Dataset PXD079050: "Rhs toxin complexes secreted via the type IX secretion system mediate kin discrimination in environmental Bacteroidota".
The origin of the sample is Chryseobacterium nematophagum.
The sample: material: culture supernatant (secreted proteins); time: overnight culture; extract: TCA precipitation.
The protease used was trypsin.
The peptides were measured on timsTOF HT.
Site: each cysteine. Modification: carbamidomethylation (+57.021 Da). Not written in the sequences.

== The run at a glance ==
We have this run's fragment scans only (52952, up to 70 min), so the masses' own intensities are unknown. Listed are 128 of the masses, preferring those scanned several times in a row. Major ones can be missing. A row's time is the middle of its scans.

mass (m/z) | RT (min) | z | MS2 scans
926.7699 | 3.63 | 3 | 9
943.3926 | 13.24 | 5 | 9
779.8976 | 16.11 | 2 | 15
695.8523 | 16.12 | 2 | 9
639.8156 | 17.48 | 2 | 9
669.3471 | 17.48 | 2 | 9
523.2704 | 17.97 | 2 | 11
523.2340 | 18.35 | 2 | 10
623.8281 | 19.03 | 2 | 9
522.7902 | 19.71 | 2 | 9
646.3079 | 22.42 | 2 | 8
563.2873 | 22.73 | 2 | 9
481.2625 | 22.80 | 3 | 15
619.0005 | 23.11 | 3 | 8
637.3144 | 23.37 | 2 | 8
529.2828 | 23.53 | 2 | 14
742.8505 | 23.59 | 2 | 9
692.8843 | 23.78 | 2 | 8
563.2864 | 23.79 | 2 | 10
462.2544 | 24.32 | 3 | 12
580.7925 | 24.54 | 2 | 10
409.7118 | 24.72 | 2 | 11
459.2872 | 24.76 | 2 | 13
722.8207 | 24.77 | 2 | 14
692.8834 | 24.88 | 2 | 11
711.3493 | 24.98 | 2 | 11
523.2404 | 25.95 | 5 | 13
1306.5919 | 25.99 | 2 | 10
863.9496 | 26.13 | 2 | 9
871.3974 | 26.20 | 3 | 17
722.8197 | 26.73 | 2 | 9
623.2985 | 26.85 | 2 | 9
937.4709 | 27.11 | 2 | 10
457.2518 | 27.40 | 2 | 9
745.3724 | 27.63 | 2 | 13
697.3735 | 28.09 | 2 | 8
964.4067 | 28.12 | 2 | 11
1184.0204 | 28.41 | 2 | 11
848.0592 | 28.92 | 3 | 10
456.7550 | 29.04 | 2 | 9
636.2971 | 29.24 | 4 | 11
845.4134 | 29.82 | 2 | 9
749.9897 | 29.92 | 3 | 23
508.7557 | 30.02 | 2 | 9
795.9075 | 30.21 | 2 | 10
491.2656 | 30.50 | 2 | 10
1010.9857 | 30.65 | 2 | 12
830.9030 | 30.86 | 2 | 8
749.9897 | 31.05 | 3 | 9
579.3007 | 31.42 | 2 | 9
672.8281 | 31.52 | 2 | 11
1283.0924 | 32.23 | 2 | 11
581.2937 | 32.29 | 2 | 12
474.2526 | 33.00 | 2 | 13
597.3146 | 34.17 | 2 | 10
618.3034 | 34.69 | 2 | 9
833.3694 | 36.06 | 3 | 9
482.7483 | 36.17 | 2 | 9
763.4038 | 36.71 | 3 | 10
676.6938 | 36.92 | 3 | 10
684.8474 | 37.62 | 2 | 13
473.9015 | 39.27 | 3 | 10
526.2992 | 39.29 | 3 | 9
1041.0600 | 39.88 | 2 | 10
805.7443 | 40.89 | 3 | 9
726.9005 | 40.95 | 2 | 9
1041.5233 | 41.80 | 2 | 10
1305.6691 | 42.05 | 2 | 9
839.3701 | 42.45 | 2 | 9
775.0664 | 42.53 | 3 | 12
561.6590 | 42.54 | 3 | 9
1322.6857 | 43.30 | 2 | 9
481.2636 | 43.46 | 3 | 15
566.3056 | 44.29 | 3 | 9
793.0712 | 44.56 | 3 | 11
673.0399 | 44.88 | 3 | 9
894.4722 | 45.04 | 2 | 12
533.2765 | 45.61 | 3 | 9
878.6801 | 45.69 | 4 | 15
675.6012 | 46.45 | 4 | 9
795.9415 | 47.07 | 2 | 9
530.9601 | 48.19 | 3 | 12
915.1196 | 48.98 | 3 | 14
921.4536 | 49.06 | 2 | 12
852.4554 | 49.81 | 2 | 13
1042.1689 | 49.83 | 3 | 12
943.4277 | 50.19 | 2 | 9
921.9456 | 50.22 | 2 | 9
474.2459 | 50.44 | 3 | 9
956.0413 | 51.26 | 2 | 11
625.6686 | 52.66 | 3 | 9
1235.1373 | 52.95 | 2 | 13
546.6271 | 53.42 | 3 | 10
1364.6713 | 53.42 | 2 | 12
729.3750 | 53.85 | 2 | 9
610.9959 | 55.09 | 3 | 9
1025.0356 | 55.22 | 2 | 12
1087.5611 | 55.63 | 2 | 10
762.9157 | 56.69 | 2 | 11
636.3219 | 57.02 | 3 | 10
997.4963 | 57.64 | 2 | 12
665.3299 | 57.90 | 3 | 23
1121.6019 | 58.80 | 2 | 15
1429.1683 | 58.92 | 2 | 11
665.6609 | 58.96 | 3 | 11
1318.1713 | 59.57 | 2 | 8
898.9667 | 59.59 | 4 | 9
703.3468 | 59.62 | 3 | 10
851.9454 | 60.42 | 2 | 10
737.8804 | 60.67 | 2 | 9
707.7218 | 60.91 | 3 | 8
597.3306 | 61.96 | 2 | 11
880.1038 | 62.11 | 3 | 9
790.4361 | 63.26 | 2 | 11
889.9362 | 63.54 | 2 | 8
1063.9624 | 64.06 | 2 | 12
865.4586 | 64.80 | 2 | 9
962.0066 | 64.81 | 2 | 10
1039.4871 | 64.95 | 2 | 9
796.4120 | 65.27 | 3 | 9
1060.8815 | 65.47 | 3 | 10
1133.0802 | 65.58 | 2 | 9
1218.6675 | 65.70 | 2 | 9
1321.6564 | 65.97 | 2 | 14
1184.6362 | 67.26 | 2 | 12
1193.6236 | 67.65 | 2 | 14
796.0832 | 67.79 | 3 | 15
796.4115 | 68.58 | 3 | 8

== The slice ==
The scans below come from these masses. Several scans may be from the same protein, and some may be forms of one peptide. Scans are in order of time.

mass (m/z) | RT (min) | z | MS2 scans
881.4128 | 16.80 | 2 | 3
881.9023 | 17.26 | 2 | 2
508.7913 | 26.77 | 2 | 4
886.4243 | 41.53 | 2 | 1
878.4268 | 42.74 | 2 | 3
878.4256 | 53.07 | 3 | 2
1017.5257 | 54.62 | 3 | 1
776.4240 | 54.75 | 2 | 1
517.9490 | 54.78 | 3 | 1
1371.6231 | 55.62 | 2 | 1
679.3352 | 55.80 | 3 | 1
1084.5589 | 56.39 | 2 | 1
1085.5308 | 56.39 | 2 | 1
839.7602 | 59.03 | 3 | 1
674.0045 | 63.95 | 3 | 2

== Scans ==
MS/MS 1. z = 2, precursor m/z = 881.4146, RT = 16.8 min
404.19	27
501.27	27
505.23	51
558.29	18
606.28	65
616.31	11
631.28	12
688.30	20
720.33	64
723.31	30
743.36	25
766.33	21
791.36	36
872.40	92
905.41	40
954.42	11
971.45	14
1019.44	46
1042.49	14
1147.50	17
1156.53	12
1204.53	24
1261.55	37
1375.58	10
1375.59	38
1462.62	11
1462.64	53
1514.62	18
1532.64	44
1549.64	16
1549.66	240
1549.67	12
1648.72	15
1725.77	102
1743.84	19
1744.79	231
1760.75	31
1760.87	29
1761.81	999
Peaks accounted for:
  404.19 y3
  501.27 b5
  505.23 y4
  558.29 b6
  606.28 y5
  631.28 y12^2
  688.30 y13^2
  720.33 y6
  723.31 y14-NH3^2
  743.36 b8
  766.33 y15-H2O^2
  791.36 y7
  872.40 precursor-H2O^2
  905.41 y8
  954.42 b10-NH3
  971.45 b10
  1019.44 y9
  1042.49 b11
  1147.50 y10
  1156.53 b12
  1204.53 y11
  1261.55 y12
  1375.59 y13
  1462.62 y14
  1532.64 y15-NH3
  1549.66 y15
  1648.72 y16
  1761.81 precursor
Sequence: IVSSNGGQNNANTTNDR
Probability correct: 99%
Protein: Insulinase family protein (D1632_15185, A0A3M7LA97)

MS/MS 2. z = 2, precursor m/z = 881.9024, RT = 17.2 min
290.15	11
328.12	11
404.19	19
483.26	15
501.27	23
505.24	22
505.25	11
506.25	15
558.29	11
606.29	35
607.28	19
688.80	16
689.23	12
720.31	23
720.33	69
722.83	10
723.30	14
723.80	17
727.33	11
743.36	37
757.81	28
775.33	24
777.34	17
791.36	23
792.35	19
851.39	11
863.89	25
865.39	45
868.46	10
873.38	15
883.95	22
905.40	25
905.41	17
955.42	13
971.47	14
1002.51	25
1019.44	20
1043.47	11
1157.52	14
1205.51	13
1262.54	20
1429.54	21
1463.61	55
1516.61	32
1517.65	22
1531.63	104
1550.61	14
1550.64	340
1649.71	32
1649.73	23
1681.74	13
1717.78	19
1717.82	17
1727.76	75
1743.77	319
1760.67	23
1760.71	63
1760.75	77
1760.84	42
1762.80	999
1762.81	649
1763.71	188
Relative to scan 1, this peptide measures about 0.98 Da heavier. The peaks in common include scan 1's b6, y3, y4, y5, y6, y7, y8 and y9. Shifted by that mass, divided by the ion's charge: scan 1's b11 to 1043.47, b12 to 1157.52, y11 to 1205.51, y12 to 1262.54, y13^2 to 688.80.
Peaks accounted for:
  290.15 y2
  404.19 y3
  483.26 b5-H2O
  501.27 b5
  505.24 y4
  558.29 b6
  606.29 y5
  688.80 y13^2
  720.33 y6
  723.30 y14-H2O^2
  723.80 y14-NH3^2
  727.33 b8-NH3
  791.36 y7
  873.38 precursor-NH3^2
  905.41 y8
  955.42 b10-NH3
  1019.44 y9
  1043.47 b11
  1157.52 b12
  1205.51 y11
  1262.54 y12
  1463.61 y14
  1550.64 y15
  1649.71 y16
  1762.80 precursor
Sequence: IVSSNGGQ(deam)NNANTTNDR
Probability correct: 90%
Protein: Insulinase family protein (D1632_15185, A0A3M7LA97)

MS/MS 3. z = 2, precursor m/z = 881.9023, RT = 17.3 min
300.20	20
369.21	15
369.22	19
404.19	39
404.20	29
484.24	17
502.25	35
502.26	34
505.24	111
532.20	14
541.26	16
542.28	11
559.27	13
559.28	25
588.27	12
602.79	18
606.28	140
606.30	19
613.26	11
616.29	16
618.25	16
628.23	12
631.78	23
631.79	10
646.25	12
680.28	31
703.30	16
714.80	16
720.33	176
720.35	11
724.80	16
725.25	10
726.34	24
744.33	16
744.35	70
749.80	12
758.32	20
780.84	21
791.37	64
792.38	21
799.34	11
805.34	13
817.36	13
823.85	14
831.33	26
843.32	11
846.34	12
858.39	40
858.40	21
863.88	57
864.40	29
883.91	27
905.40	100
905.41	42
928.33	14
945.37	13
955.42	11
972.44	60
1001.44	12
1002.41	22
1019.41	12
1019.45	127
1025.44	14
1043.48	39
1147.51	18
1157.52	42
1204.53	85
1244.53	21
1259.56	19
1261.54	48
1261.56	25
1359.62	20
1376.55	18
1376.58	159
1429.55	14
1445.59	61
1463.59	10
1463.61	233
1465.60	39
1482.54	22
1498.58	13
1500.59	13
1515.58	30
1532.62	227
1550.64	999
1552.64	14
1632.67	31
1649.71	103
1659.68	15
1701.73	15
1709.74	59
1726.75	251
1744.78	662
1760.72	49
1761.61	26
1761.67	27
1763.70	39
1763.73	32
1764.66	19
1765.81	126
Same precursor as scan 2 and at about the same time. A modification may sit on another residue here, which would move the fragments between the two sites. The peaks in common include that scan's y5, y6, y7, y8, y9, y14, y15 and y16.
Peaks accounted for:
  300.20 b3
  369.21 b4-H2O
  404.19 y3
  484.24 b5-H2O
  502.25 b5
  505.24 y4
  541.26 b6-H2O
  559.27 b6
  588.27 y5-H2O
  606.28 y5
  616.29 b7
  680.28 y13-NH3^2
  703.30 y6-NH3
  720.33 y6
  726.34 b8-H2O
  744.35 b8
  791.37 y7
  858.39 b9
  905.40 y8
  955.42 b10-NH3
  972.44 b10
  1001.44 y9-H2O
  1002.41 y9-NH3
  1019.45 y9
  1043.48 b11
  1147.51 y10
  1157.52 b12
  1204.53 y11
  1244.53 y12-NH3
  1261.56 y12
  1359.62 b14
  1376.58 y13
  1445.59 y14-H2O
  1463.61 y14
  1532.62 y15-H2O
  1550.64 y15
  1632.67 y16-NH3
  1649.71 y16
Sequence: IVSSN(deam)GGQNNANTTNDR
Probability correct: 99%
Protein: Insulinase family protein (D1632_15185, A0A3M7LA97)

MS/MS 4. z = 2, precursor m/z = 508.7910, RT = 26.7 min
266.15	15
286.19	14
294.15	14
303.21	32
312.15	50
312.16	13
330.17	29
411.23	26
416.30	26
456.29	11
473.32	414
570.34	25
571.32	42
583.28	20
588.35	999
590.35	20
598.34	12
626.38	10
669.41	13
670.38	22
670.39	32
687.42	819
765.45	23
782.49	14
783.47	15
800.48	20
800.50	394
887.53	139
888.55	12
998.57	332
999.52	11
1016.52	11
Peaks accounted for:
  286.19 y2-NH3
  303.21 y2
  456.29 b4
  887.53 y7
Sequence: EVVKEEKR
Probability correct: 50%
Protein: Insulinase family protein (D1632_15185, A0A3M7LA97), if the peptide is right

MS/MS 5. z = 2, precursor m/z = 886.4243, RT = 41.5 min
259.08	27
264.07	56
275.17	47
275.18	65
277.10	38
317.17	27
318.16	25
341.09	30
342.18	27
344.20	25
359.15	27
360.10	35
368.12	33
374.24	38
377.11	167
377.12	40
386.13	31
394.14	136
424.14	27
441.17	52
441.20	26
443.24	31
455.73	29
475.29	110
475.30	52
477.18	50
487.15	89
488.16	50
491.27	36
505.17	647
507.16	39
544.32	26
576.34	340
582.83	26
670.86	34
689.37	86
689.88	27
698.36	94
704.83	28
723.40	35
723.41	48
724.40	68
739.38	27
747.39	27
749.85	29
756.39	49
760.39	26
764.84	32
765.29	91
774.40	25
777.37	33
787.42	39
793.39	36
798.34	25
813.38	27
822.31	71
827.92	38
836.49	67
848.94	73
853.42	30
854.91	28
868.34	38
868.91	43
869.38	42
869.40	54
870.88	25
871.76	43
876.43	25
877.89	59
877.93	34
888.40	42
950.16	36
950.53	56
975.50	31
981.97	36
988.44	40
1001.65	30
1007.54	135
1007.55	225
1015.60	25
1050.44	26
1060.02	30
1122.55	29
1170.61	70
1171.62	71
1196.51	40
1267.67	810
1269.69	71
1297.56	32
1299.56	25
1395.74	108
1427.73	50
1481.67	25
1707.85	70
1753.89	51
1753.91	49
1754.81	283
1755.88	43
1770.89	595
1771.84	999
Peaks accounted for:
  275.17 y2
  374.24 y3
  377.11 b3
  441.17 b4-CH4SO
  475.29 y4
  477.18 a4
  505.17 b4
  576.34 y5
  689.37 y12-H2O^2
  698.36 y12^2
  723.40 y6
  765.29 b6
  822.31 b7
  836.49 y7
  877.89 precursor-NH3^2
  950.53 y8
  1007.55 y9
  1170.61 y10
  1171.62 y10 M+1
  1196.51 b10
  1267.67 y11
  1297.56 b11
  1395.74 y12
  1771.84 precursor
Sequence: M(ox)DNQPYGNLFTTVQK
Probability correct: 99%
Protein: Insulinase family protein (D1632_15185, A0A3M7LA97)

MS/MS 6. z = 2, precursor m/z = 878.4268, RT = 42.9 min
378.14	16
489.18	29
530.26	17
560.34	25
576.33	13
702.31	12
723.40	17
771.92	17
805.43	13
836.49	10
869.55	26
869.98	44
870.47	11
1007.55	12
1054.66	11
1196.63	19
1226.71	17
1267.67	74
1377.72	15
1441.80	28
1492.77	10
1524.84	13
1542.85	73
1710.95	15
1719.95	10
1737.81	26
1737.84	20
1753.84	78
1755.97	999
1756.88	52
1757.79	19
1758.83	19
Compared with scan 5, this peptide measures about 16.00 Da lighter. The peaks in common include scan 5's y5, y6, y7, y9 and y11. Shifted by that mass: that scan's b4 to 489.18.
Peaks accounted for:
  489.18 b4
  576.33 y5
  723.40 y6
  836.49 y7
  1007.55 y9
  1267.67 y11
  1377.72 y12-H2O
Sequence: MDNQPYGNLFTTVQK
Probability correct: 90%
Protein: Insulinase family protein (D1632_15185, A0A3M7LA97)

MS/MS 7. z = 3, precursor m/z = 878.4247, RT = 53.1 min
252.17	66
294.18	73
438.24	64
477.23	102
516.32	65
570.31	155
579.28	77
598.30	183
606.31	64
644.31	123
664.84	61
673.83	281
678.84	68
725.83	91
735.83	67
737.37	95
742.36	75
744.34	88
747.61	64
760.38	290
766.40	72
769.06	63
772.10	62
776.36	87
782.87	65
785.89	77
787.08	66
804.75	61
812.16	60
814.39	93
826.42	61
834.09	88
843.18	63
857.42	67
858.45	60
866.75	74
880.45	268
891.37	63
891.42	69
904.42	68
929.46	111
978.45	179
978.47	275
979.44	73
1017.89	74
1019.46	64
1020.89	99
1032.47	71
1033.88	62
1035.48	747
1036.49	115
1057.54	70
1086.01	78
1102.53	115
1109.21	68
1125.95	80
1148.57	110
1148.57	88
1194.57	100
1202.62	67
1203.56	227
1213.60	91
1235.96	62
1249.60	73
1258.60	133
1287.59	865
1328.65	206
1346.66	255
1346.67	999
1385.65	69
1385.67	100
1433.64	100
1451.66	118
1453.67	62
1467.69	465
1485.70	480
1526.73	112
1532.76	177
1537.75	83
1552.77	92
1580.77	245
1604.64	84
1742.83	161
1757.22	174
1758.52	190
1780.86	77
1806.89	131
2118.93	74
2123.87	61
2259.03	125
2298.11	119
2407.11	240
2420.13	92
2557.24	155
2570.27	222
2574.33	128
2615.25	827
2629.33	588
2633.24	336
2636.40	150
Peaks accounted for:
  516.32 y5
  644.31 b10^2
  664.84 y13-H2O^2
  673.83 y13^2
  760.38 y7
  891.42 y8
  978.45 y9
  1035.48 y10
  1148.57 y11
  1194.57 y21-H2O^2
  1203.56 y21^2
  1249.60 y12
  1287.59 b10
  1328.65 y13-H2O
  1346.66 y13
  1467.69 b12-H2O
  1485.70 b12
  1532.76 y14
  1580.77 b13-H2O
  1742.83 b15
  2259.03 y20
  2633.24 precursor
Sequence: NLFTNHPYNWPTIGSMEDLNAAK
Probability correct: 99%
Protein: Insulinase family protein (D1632_15185, A0A3M7LA97)

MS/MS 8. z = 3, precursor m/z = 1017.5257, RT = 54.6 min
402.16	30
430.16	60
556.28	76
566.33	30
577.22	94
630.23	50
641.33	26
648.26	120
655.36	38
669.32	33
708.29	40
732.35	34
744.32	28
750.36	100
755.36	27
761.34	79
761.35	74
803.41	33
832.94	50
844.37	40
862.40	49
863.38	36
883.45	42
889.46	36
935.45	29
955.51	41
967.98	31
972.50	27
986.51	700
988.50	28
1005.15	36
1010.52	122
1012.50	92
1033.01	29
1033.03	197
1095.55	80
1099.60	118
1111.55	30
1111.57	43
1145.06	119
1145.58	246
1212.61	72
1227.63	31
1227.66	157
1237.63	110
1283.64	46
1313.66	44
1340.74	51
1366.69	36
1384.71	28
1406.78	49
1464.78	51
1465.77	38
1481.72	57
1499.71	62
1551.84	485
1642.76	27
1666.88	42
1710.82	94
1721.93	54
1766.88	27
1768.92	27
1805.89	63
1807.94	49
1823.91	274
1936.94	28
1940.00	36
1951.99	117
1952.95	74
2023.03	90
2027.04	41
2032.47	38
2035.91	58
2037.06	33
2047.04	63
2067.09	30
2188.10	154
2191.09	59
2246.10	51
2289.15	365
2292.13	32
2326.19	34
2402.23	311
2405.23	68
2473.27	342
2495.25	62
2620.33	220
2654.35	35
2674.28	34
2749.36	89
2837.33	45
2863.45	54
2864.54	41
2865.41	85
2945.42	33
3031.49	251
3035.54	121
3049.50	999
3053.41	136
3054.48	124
Peaks accounted for:
  556.28 y4
  566.33 internal PNIQL
  655.36 y5
  750.36 b14^2
  755.36 b7
  883.45 b8
  889.46 y7
  967.98 b18-NH3^2
  986.51 y8
  1012.50 b9
  1033.03 b19^2
  1099.60 y9
  1111.57 b10
  1212.61 b11
  1227.66 y10
  1283.64 b12
  1340.74 y11
  1366.69 b13-H2O
  1384.71 b13
  1481.72 b14-H2O
  1499.71 b14
  1551.84 y13
  1666.88 y14
  1710.82 b16
  1805.89 b17-H2O
  1823.91 b17
  1940.00 y17
  1951.99 b18
  2047.04 b19-H2O
  2495.25 b23
  2654.35 y23
Sequence: DAPITQEKEVTATDPNIQLPAYVFAYR
Probability correct: 99%
Protein: Insulinase family protein (D1632_15185, A0A3M7LA97)
Looks chimeric with: NADEFALTYDTSGTVGPAIKDQAFNLYK [z=3] - b4 430.16, b5 577.22, b6 648.26, b7 761.35, b8 862.40, y13 1464.78, y16 1721.93, y20 2188.10, y21 2289.15, y22 2402.23, y23 2473.27, y24 2620.33, y25 2749.36

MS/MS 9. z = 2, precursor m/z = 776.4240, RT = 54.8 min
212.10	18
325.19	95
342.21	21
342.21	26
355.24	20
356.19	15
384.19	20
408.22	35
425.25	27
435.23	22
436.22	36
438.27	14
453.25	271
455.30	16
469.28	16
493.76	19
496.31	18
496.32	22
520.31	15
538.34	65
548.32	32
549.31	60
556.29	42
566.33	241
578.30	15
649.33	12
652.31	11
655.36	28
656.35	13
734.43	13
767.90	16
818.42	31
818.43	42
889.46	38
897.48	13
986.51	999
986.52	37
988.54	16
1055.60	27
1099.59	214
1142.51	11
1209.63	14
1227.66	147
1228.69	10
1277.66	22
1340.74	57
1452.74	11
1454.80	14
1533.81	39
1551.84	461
Relative to scan 8, this peptide measures about 1498.72 Da lighter. Recurring here: scan 8's y4, y5, y7, y8, y9, y10 and y11. Shifted by that mass: that scan's b16 to 212.10 (b2 here), b17 to 325.19 (b3 here).
Peaks accounted for:
  212.10 b2
  325.19 b3
  355.24 internal IQL
  356.19 internal NIQ
  425.25 a4
  435.23 b4-H2O
  436.22 b4-NH3
  453.25 b4
  469.28 internal NIQL
  493.76 y8^2
  538.34 a5
  548.32 b5-H2O
  549.31 b5-NH3
  556.29 y4
  566.33 b5
  578.30 internal PAYVF
  655.36 y5
  734.43 b7
  767.90 precursor-NH3^2
  818.42 y6
  889.46 y7
  897.48 b8
  986.51 y8
  1099.59 y9
  1227.66 y10
  1340.74 y11
  1551.84 precursor
Sequence: PNIQLPAYVFAYR
Probability correct: 99%
Protein: Insulinase family protein (D1632_15185, A0A3M7LA97)

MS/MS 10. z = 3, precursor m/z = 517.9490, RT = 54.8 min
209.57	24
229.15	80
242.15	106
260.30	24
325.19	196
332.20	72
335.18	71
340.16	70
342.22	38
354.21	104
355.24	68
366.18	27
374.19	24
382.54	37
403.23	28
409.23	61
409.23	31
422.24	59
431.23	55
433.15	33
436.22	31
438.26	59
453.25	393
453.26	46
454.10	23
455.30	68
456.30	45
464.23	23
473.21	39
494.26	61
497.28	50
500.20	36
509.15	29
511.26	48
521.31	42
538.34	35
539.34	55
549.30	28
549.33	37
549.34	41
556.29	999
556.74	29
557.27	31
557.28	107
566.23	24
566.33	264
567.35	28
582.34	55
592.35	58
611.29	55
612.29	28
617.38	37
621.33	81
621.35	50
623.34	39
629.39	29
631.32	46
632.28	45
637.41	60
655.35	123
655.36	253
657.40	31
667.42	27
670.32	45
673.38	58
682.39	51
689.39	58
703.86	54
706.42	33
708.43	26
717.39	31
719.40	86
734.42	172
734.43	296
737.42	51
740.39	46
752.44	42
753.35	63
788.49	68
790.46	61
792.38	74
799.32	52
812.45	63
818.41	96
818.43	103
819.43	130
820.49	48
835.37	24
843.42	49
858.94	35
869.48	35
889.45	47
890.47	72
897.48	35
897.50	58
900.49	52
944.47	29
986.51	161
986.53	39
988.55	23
Same neutral mass as scan 9, in a different charge state and at about the same time. The peaks in common include that scan's b5, b7, b8, y4, y5, y6, y7 and y8.
Peaks accounted for:
  325.19 b3
  355.24 internal IQL
  409.23 y3
  431.23 internal PAYV
  436.22 b4-NH3
  453.25 b4
  549.30 b5-NH3
  556.29 y4
  566.33 b5
  655.36 y5
  717.39 b7-NH3
  734.42 b7
  818.43 y6
  869.48 a8
  889.45 y7
  897.48 b8
  986.51 y8
Sequence: PNIQLPAYVFAYR
Probability correct: 99%
Protein: Insulinase family protein (D1632_15185, A0A3M7LA97)

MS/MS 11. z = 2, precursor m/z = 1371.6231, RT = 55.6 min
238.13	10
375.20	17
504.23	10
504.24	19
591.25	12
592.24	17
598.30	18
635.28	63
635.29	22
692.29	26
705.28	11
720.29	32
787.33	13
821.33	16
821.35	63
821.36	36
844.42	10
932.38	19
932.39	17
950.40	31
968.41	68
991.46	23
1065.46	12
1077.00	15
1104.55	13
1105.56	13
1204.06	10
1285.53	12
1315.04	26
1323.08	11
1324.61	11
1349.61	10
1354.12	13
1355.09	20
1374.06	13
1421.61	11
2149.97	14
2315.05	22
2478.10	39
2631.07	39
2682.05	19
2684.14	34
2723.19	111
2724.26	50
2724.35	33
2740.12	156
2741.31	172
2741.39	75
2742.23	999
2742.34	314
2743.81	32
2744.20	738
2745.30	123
Peaks accounted for:
  375.20 y3
  504.24 y4
  591.25 b4
  635.28 y5
  720.29 b5
  821.33 b6
  821.36 y6
  950.40 b7-H2O
  968.41 b7
  991.46 y8
  1065.46 b8
  1104.55 y9
  2315.05 y19
  2478.10 y20
Sequence: TYYYETFPSNNEQ(deam)LGLWMEAER
Probability correct: 25%
Close rivals: TYYYETFPSNNEQLGLWMEAER selected as M+1, 20%; TYYYETFPSNN(deam)EQLGLWMEAER, 20%; TYYYETFPSN(deam)NEQLGLWMEAER, 20%
Protein: Insulinase family protein (D1632_15185, A0A3M7LA97)

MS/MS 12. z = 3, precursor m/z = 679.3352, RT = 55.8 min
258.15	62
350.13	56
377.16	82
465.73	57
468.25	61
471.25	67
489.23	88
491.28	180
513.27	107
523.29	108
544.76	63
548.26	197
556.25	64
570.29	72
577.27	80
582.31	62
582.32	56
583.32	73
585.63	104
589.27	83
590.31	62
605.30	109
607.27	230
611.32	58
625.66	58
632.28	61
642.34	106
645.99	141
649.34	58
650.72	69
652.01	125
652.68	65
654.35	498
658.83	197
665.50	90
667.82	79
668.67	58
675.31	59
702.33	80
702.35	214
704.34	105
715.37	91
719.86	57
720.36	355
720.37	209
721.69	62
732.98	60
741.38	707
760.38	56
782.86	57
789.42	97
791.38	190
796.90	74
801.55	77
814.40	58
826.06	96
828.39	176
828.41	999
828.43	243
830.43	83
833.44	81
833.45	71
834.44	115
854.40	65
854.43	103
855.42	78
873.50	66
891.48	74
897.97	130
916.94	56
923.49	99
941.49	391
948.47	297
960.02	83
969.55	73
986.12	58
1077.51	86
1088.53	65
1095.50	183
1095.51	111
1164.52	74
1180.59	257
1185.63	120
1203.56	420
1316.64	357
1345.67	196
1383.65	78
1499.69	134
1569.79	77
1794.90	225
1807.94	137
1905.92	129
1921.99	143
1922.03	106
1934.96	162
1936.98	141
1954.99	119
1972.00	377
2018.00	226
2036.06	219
Peaks accounted for:
  258.15 b2
  350.13 internal DAY
  465.73 b8-H2O^2
  471.25 y9^2
  491.28 y5
  548.26 b9^2
  589.27 b5-H2O
  607.27 b5
  654.35 y6
  658.83 y12^2
  702.35 b6-H2O
  715.37 y13^2
  720.36 b6
  741.38 y7
  796.90 y14^2
  828.41 y8
  833.44 b7
  916.94 b16^2
  923.49 y9-H2O
  941.49 y9
  948.47 b8
  1088.53 y10
  1095.50 b9
  1203.56 y11
  1316.64 y12
Sequence: EKDAYILDM(ox)LSSYLSSGK
Probability correct: 99%
Protein: Insulinase family protein (D1632_15185, A0A3M7LA97)

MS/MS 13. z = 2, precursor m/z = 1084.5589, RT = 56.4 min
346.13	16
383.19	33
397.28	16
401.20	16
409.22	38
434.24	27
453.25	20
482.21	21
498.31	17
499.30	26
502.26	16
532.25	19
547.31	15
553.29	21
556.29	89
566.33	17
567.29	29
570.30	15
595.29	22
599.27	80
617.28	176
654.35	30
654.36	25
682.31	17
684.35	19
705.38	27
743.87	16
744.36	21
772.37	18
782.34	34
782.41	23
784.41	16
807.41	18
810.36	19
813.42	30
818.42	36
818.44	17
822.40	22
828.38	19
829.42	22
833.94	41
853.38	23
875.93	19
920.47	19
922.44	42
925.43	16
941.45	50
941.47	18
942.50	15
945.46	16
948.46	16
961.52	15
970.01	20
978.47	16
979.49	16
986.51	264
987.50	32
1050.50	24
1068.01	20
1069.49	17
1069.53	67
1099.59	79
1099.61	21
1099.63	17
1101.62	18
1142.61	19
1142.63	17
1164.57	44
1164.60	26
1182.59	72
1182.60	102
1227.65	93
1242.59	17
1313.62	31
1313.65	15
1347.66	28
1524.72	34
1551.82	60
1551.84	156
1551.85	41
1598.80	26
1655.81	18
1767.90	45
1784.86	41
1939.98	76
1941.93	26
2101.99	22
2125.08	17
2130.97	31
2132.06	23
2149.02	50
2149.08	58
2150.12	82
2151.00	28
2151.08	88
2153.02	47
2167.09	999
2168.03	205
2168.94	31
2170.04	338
Relative to scan 9, this peptide measures about 616.27 Da heavier. The peaks in common include that scan's y4, y6, y8, y9 and y10. Moved by the same mass: scan 9's b2 to 828.38 (b8 here), b3 to 941.45 (b9 here), b4 to 1069.53 (b10 here), b5 to 1182.60 (b11 here).
Peaks accounted for:
  383.19 b4-H2O
  401.20 b4
  409.22 y3
  453.25 internal PNIQ
  502.26 b5
  556.29 y4
  566.33 internal PNIQL
  599.27 b6-H2O
  617.28 b6
  810.36 b8-H2O
  818.42 y6
  828.38 b8
  833.94 y14^2
  941.45 b9
  986.51 y8
  1069.53 b10
  1099.59 y9
  1164.60 b11-H2O
  1182.60 b11
  1227.65 y10
  1551.84 y13
  1767.90 y15
  1939.98 y17
Sequence: EVTATDPNIQLPAYVFAYR
Probability correct: 99%
Protein: Insulinase family protein (D1632_15185, A0A3M7LA97)

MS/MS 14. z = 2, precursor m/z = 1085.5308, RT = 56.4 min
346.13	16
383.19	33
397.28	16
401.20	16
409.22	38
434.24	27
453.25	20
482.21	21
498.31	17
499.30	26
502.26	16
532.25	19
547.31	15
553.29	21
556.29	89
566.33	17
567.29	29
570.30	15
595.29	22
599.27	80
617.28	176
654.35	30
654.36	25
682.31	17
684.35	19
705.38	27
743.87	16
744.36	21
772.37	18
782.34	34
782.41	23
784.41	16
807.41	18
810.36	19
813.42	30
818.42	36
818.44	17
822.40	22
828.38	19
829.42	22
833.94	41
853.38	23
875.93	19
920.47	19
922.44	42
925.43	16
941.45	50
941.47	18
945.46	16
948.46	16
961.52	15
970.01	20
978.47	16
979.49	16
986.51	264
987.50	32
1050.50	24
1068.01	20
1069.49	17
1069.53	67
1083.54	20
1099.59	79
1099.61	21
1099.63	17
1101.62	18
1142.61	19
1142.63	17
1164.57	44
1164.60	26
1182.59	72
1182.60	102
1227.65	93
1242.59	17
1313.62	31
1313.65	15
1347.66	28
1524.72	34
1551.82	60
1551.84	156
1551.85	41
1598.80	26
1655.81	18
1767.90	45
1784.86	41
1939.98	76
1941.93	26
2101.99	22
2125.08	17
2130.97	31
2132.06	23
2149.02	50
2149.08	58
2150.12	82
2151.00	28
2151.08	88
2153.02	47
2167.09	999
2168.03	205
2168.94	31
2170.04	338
Peaks accounted for:
  383.19 b4-H2O
  401.20 b4
  409.22 y3
  502.26 b5
  556.29 y4
  599.27 b6-H2O
  617.28 b6
  810.36 b8-H2O
  818.42 y6
  828.38 b8
  920.47 y16^2
  941.45 b9
  986.51 y8
  1099.59 y9
Sequence: EVTATDPNIQ(deam)LPAYVFAYR selected as M+1
Probability correct: 75%
Close rivals: EVTATDPN(deam)IQLPAYVFAYR selected as M+1, 15%
Protein: Insulinase family protein (D1632_15185, A0A3M7LA97)

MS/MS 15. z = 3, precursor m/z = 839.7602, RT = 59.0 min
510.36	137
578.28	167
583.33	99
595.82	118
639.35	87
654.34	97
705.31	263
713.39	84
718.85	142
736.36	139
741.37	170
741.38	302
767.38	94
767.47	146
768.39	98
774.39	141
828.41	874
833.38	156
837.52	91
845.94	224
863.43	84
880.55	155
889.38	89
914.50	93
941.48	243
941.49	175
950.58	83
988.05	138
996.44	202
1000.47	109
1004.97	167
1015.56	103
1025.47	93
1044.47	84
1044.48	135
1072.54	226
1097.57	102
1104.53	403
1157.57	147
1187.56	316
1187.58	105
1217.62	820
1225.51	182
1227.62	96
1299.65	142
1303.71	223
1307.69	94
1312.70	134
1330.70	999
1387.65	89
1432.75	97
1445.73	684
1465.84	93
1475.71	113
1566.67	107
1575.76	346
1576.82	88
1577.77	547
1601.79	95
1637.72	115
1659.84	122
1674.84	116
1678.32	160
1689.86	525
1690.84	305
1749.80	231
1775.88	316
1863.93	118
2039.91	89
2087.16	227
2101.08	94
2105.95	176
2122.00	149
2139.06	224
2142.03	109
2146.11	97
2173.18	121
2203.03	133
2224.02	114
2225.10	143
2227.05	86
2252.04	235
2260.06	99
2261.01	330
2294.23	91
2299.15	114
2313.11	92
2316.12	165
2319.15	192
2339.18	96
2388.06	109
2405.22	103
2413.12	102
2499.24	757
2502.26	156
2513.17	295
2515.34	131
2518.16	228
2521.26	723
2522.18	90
Compared with scan 12, this peptide measures about 481.28 Da heavier. Shared peaks include scan 12's y6, y7, y8 and y9. Moved by the same mass, divided by the ion's charge: scan 12's b16^2 to 1157.57 (b21^2 here).
Peaks accounted for:
  654.34 y6
  741.38 y7
  828.41 y8
  941.48 b9
  941.49 y9
  1072.54 y10
  1104.53 b10
  1157.57 b21^2
  1187.56 y11
  1217.62 b11
  1312.70 b12-H2O
  1330.70 b12
  1445.73 b13
  1689.86 b15
  1863.93 b17
  2319.15 y21
Sequence: TPGNKEKDAYILDMLSSYLSSGK
Probability correct: 99%
Protein: Insulinase family protein (D1632_15185, A0A3M7LA97)

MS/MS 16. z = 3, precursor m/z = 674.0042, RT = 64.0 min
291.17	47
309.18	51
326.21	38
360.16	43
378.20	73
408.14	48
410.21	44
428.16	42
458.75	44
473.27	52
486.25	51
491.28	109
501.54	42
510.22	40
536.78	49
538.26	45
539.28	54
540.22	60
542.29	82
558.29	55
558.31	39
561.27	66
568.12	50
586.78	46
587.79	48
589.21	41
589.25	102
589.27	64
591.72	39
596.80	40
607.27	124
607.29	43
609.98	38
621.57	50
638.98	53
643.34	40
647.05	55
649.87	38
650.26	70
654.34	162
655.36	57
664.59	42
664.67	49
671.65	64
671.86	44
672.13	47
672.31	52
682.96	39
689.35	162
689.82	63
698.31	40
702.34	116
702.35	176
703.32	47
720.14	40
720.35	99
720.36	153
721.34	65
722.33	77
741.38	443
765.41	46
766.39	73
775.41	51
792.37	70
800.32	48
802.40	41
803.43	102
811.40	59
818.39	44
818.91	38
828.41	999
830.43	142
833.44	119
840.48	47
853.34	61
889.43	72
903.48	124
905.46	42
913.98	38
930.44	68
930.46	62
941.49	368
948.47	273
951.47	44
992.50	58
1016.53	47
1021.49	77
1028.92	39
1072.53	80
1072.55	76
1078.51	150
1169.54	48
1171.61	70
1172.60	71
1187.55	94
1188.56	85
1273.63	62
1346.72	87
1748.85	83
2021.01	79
Against scan 12, this peptide measures about 15.99 Da lighter. The peaks in common include that scan's b6, b7, b8, y5, y6, y7, y8 and y9. Shifted by that mass: that scan's y10 to 1072.53, y11 to 1187.55.
Peaks accounted for:
  291.17 y3
  360.16 internal LDM
  378.20 y4
  473.27 y5-H2O
  491.28 y5
  536.78 y10^2
  587.79 b10-H2O^2
  589.27 b5-H2O
  596.80 b10^2
  607.27 b5
  654.34 y6
  702.34 b6-H2O
  703.32 b6-NH3
  720.35 b6
  741.38 y7
  811.40 y8-NH3
  828.41 y8
  833.44 b7
  930.46 b8-H2O
  941.49 y9
  948.47 b8
  1072.53 y10
  1169.54 y11-H2O
  1187.55 y11
Sequence: EKDAYILDMLSSYLSSGK
Probability correct: 99%
Protein: Insulinase family protein (D1632_15185, A0A3M7LA97)

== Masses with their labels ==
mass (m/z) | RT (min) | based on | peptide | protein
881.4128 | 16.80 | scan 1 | IVSSNGGQNNANTTNDR | Insulinase family protein (A0A3M7LA97)
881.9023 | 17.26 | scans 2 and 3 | IVSSN(deam)GGQNNANTTNDR | Insulinase family protein (A0A3M7LA97)
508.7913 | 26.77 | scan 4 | EVVKEEKR (only a guess) | Insulinase family protein (A0A3M7LA97), if the peptide is right
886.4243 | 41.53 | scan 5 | M(ox)DNQPYGNLFTTVQK | Insulinase family protein (A0A3M7LA97)
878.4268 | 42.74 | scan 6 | MDNQPYGNLFTTVQK | Insulinase family protein (A0A3M7LA97)
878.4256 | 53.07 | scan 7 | NLFTNHPYNWPTIGSMEDLNAAK | Insulinase family protein (A0A3M7LA97)
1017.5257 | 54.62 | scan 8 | DAPITQEKEVTATDPNIQLPAYVFAYR | Insulinase family protein (A0A3M7LA97)
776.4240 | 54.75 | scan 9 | PNIQLPAYVFAYR | Insulinase family protein (A0A3M7LA97)
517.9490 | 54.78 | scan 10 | PNIQLPAYVFAYR | Insulinase family protein (A0A3M7LA97)
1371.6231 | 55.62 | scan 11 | TYYYETFPSNNEQ(deam)LGLWMEAER (modification uncertain) | Insulinase family protein (A0A3M7LA97)
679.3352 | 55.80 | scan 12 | EKDAYILDM(ox)LSSYLSSGK | Insulinase family protein (A0A3M7LA97)
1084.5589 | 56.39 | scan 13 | EVTATDPNIQLPAYVFAYR | Insulinase family protein (A0A3M7LA97)
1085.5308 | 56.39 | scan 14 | EVTATDPNIQ(deam)LPAYVFAYR selected as M+1 (uncertain) | Insulinase family protein (A0A3M7LA97)
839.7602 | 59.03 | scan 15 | TPGNKEKDAYILDMLSSYLSSGK | Insulinase family protein (A0A3M7LA97)
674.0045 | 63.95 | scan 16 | EKDAYILDMLSSYLSSGK | Insulinase family protein (A0A3M7LA97)

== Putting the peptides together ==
- Scans 1, 2, 3, 5, 6, 7, 8, 9, 10, 11, 12, 13, 14, 15 and 16: 9 peptides of Insulinase family protein (D1632_15185, A0A3M7LA97). These scans cover residues 90-128, 154-191 and 245-294 of its 437 residues. Scan 4 may belong here too.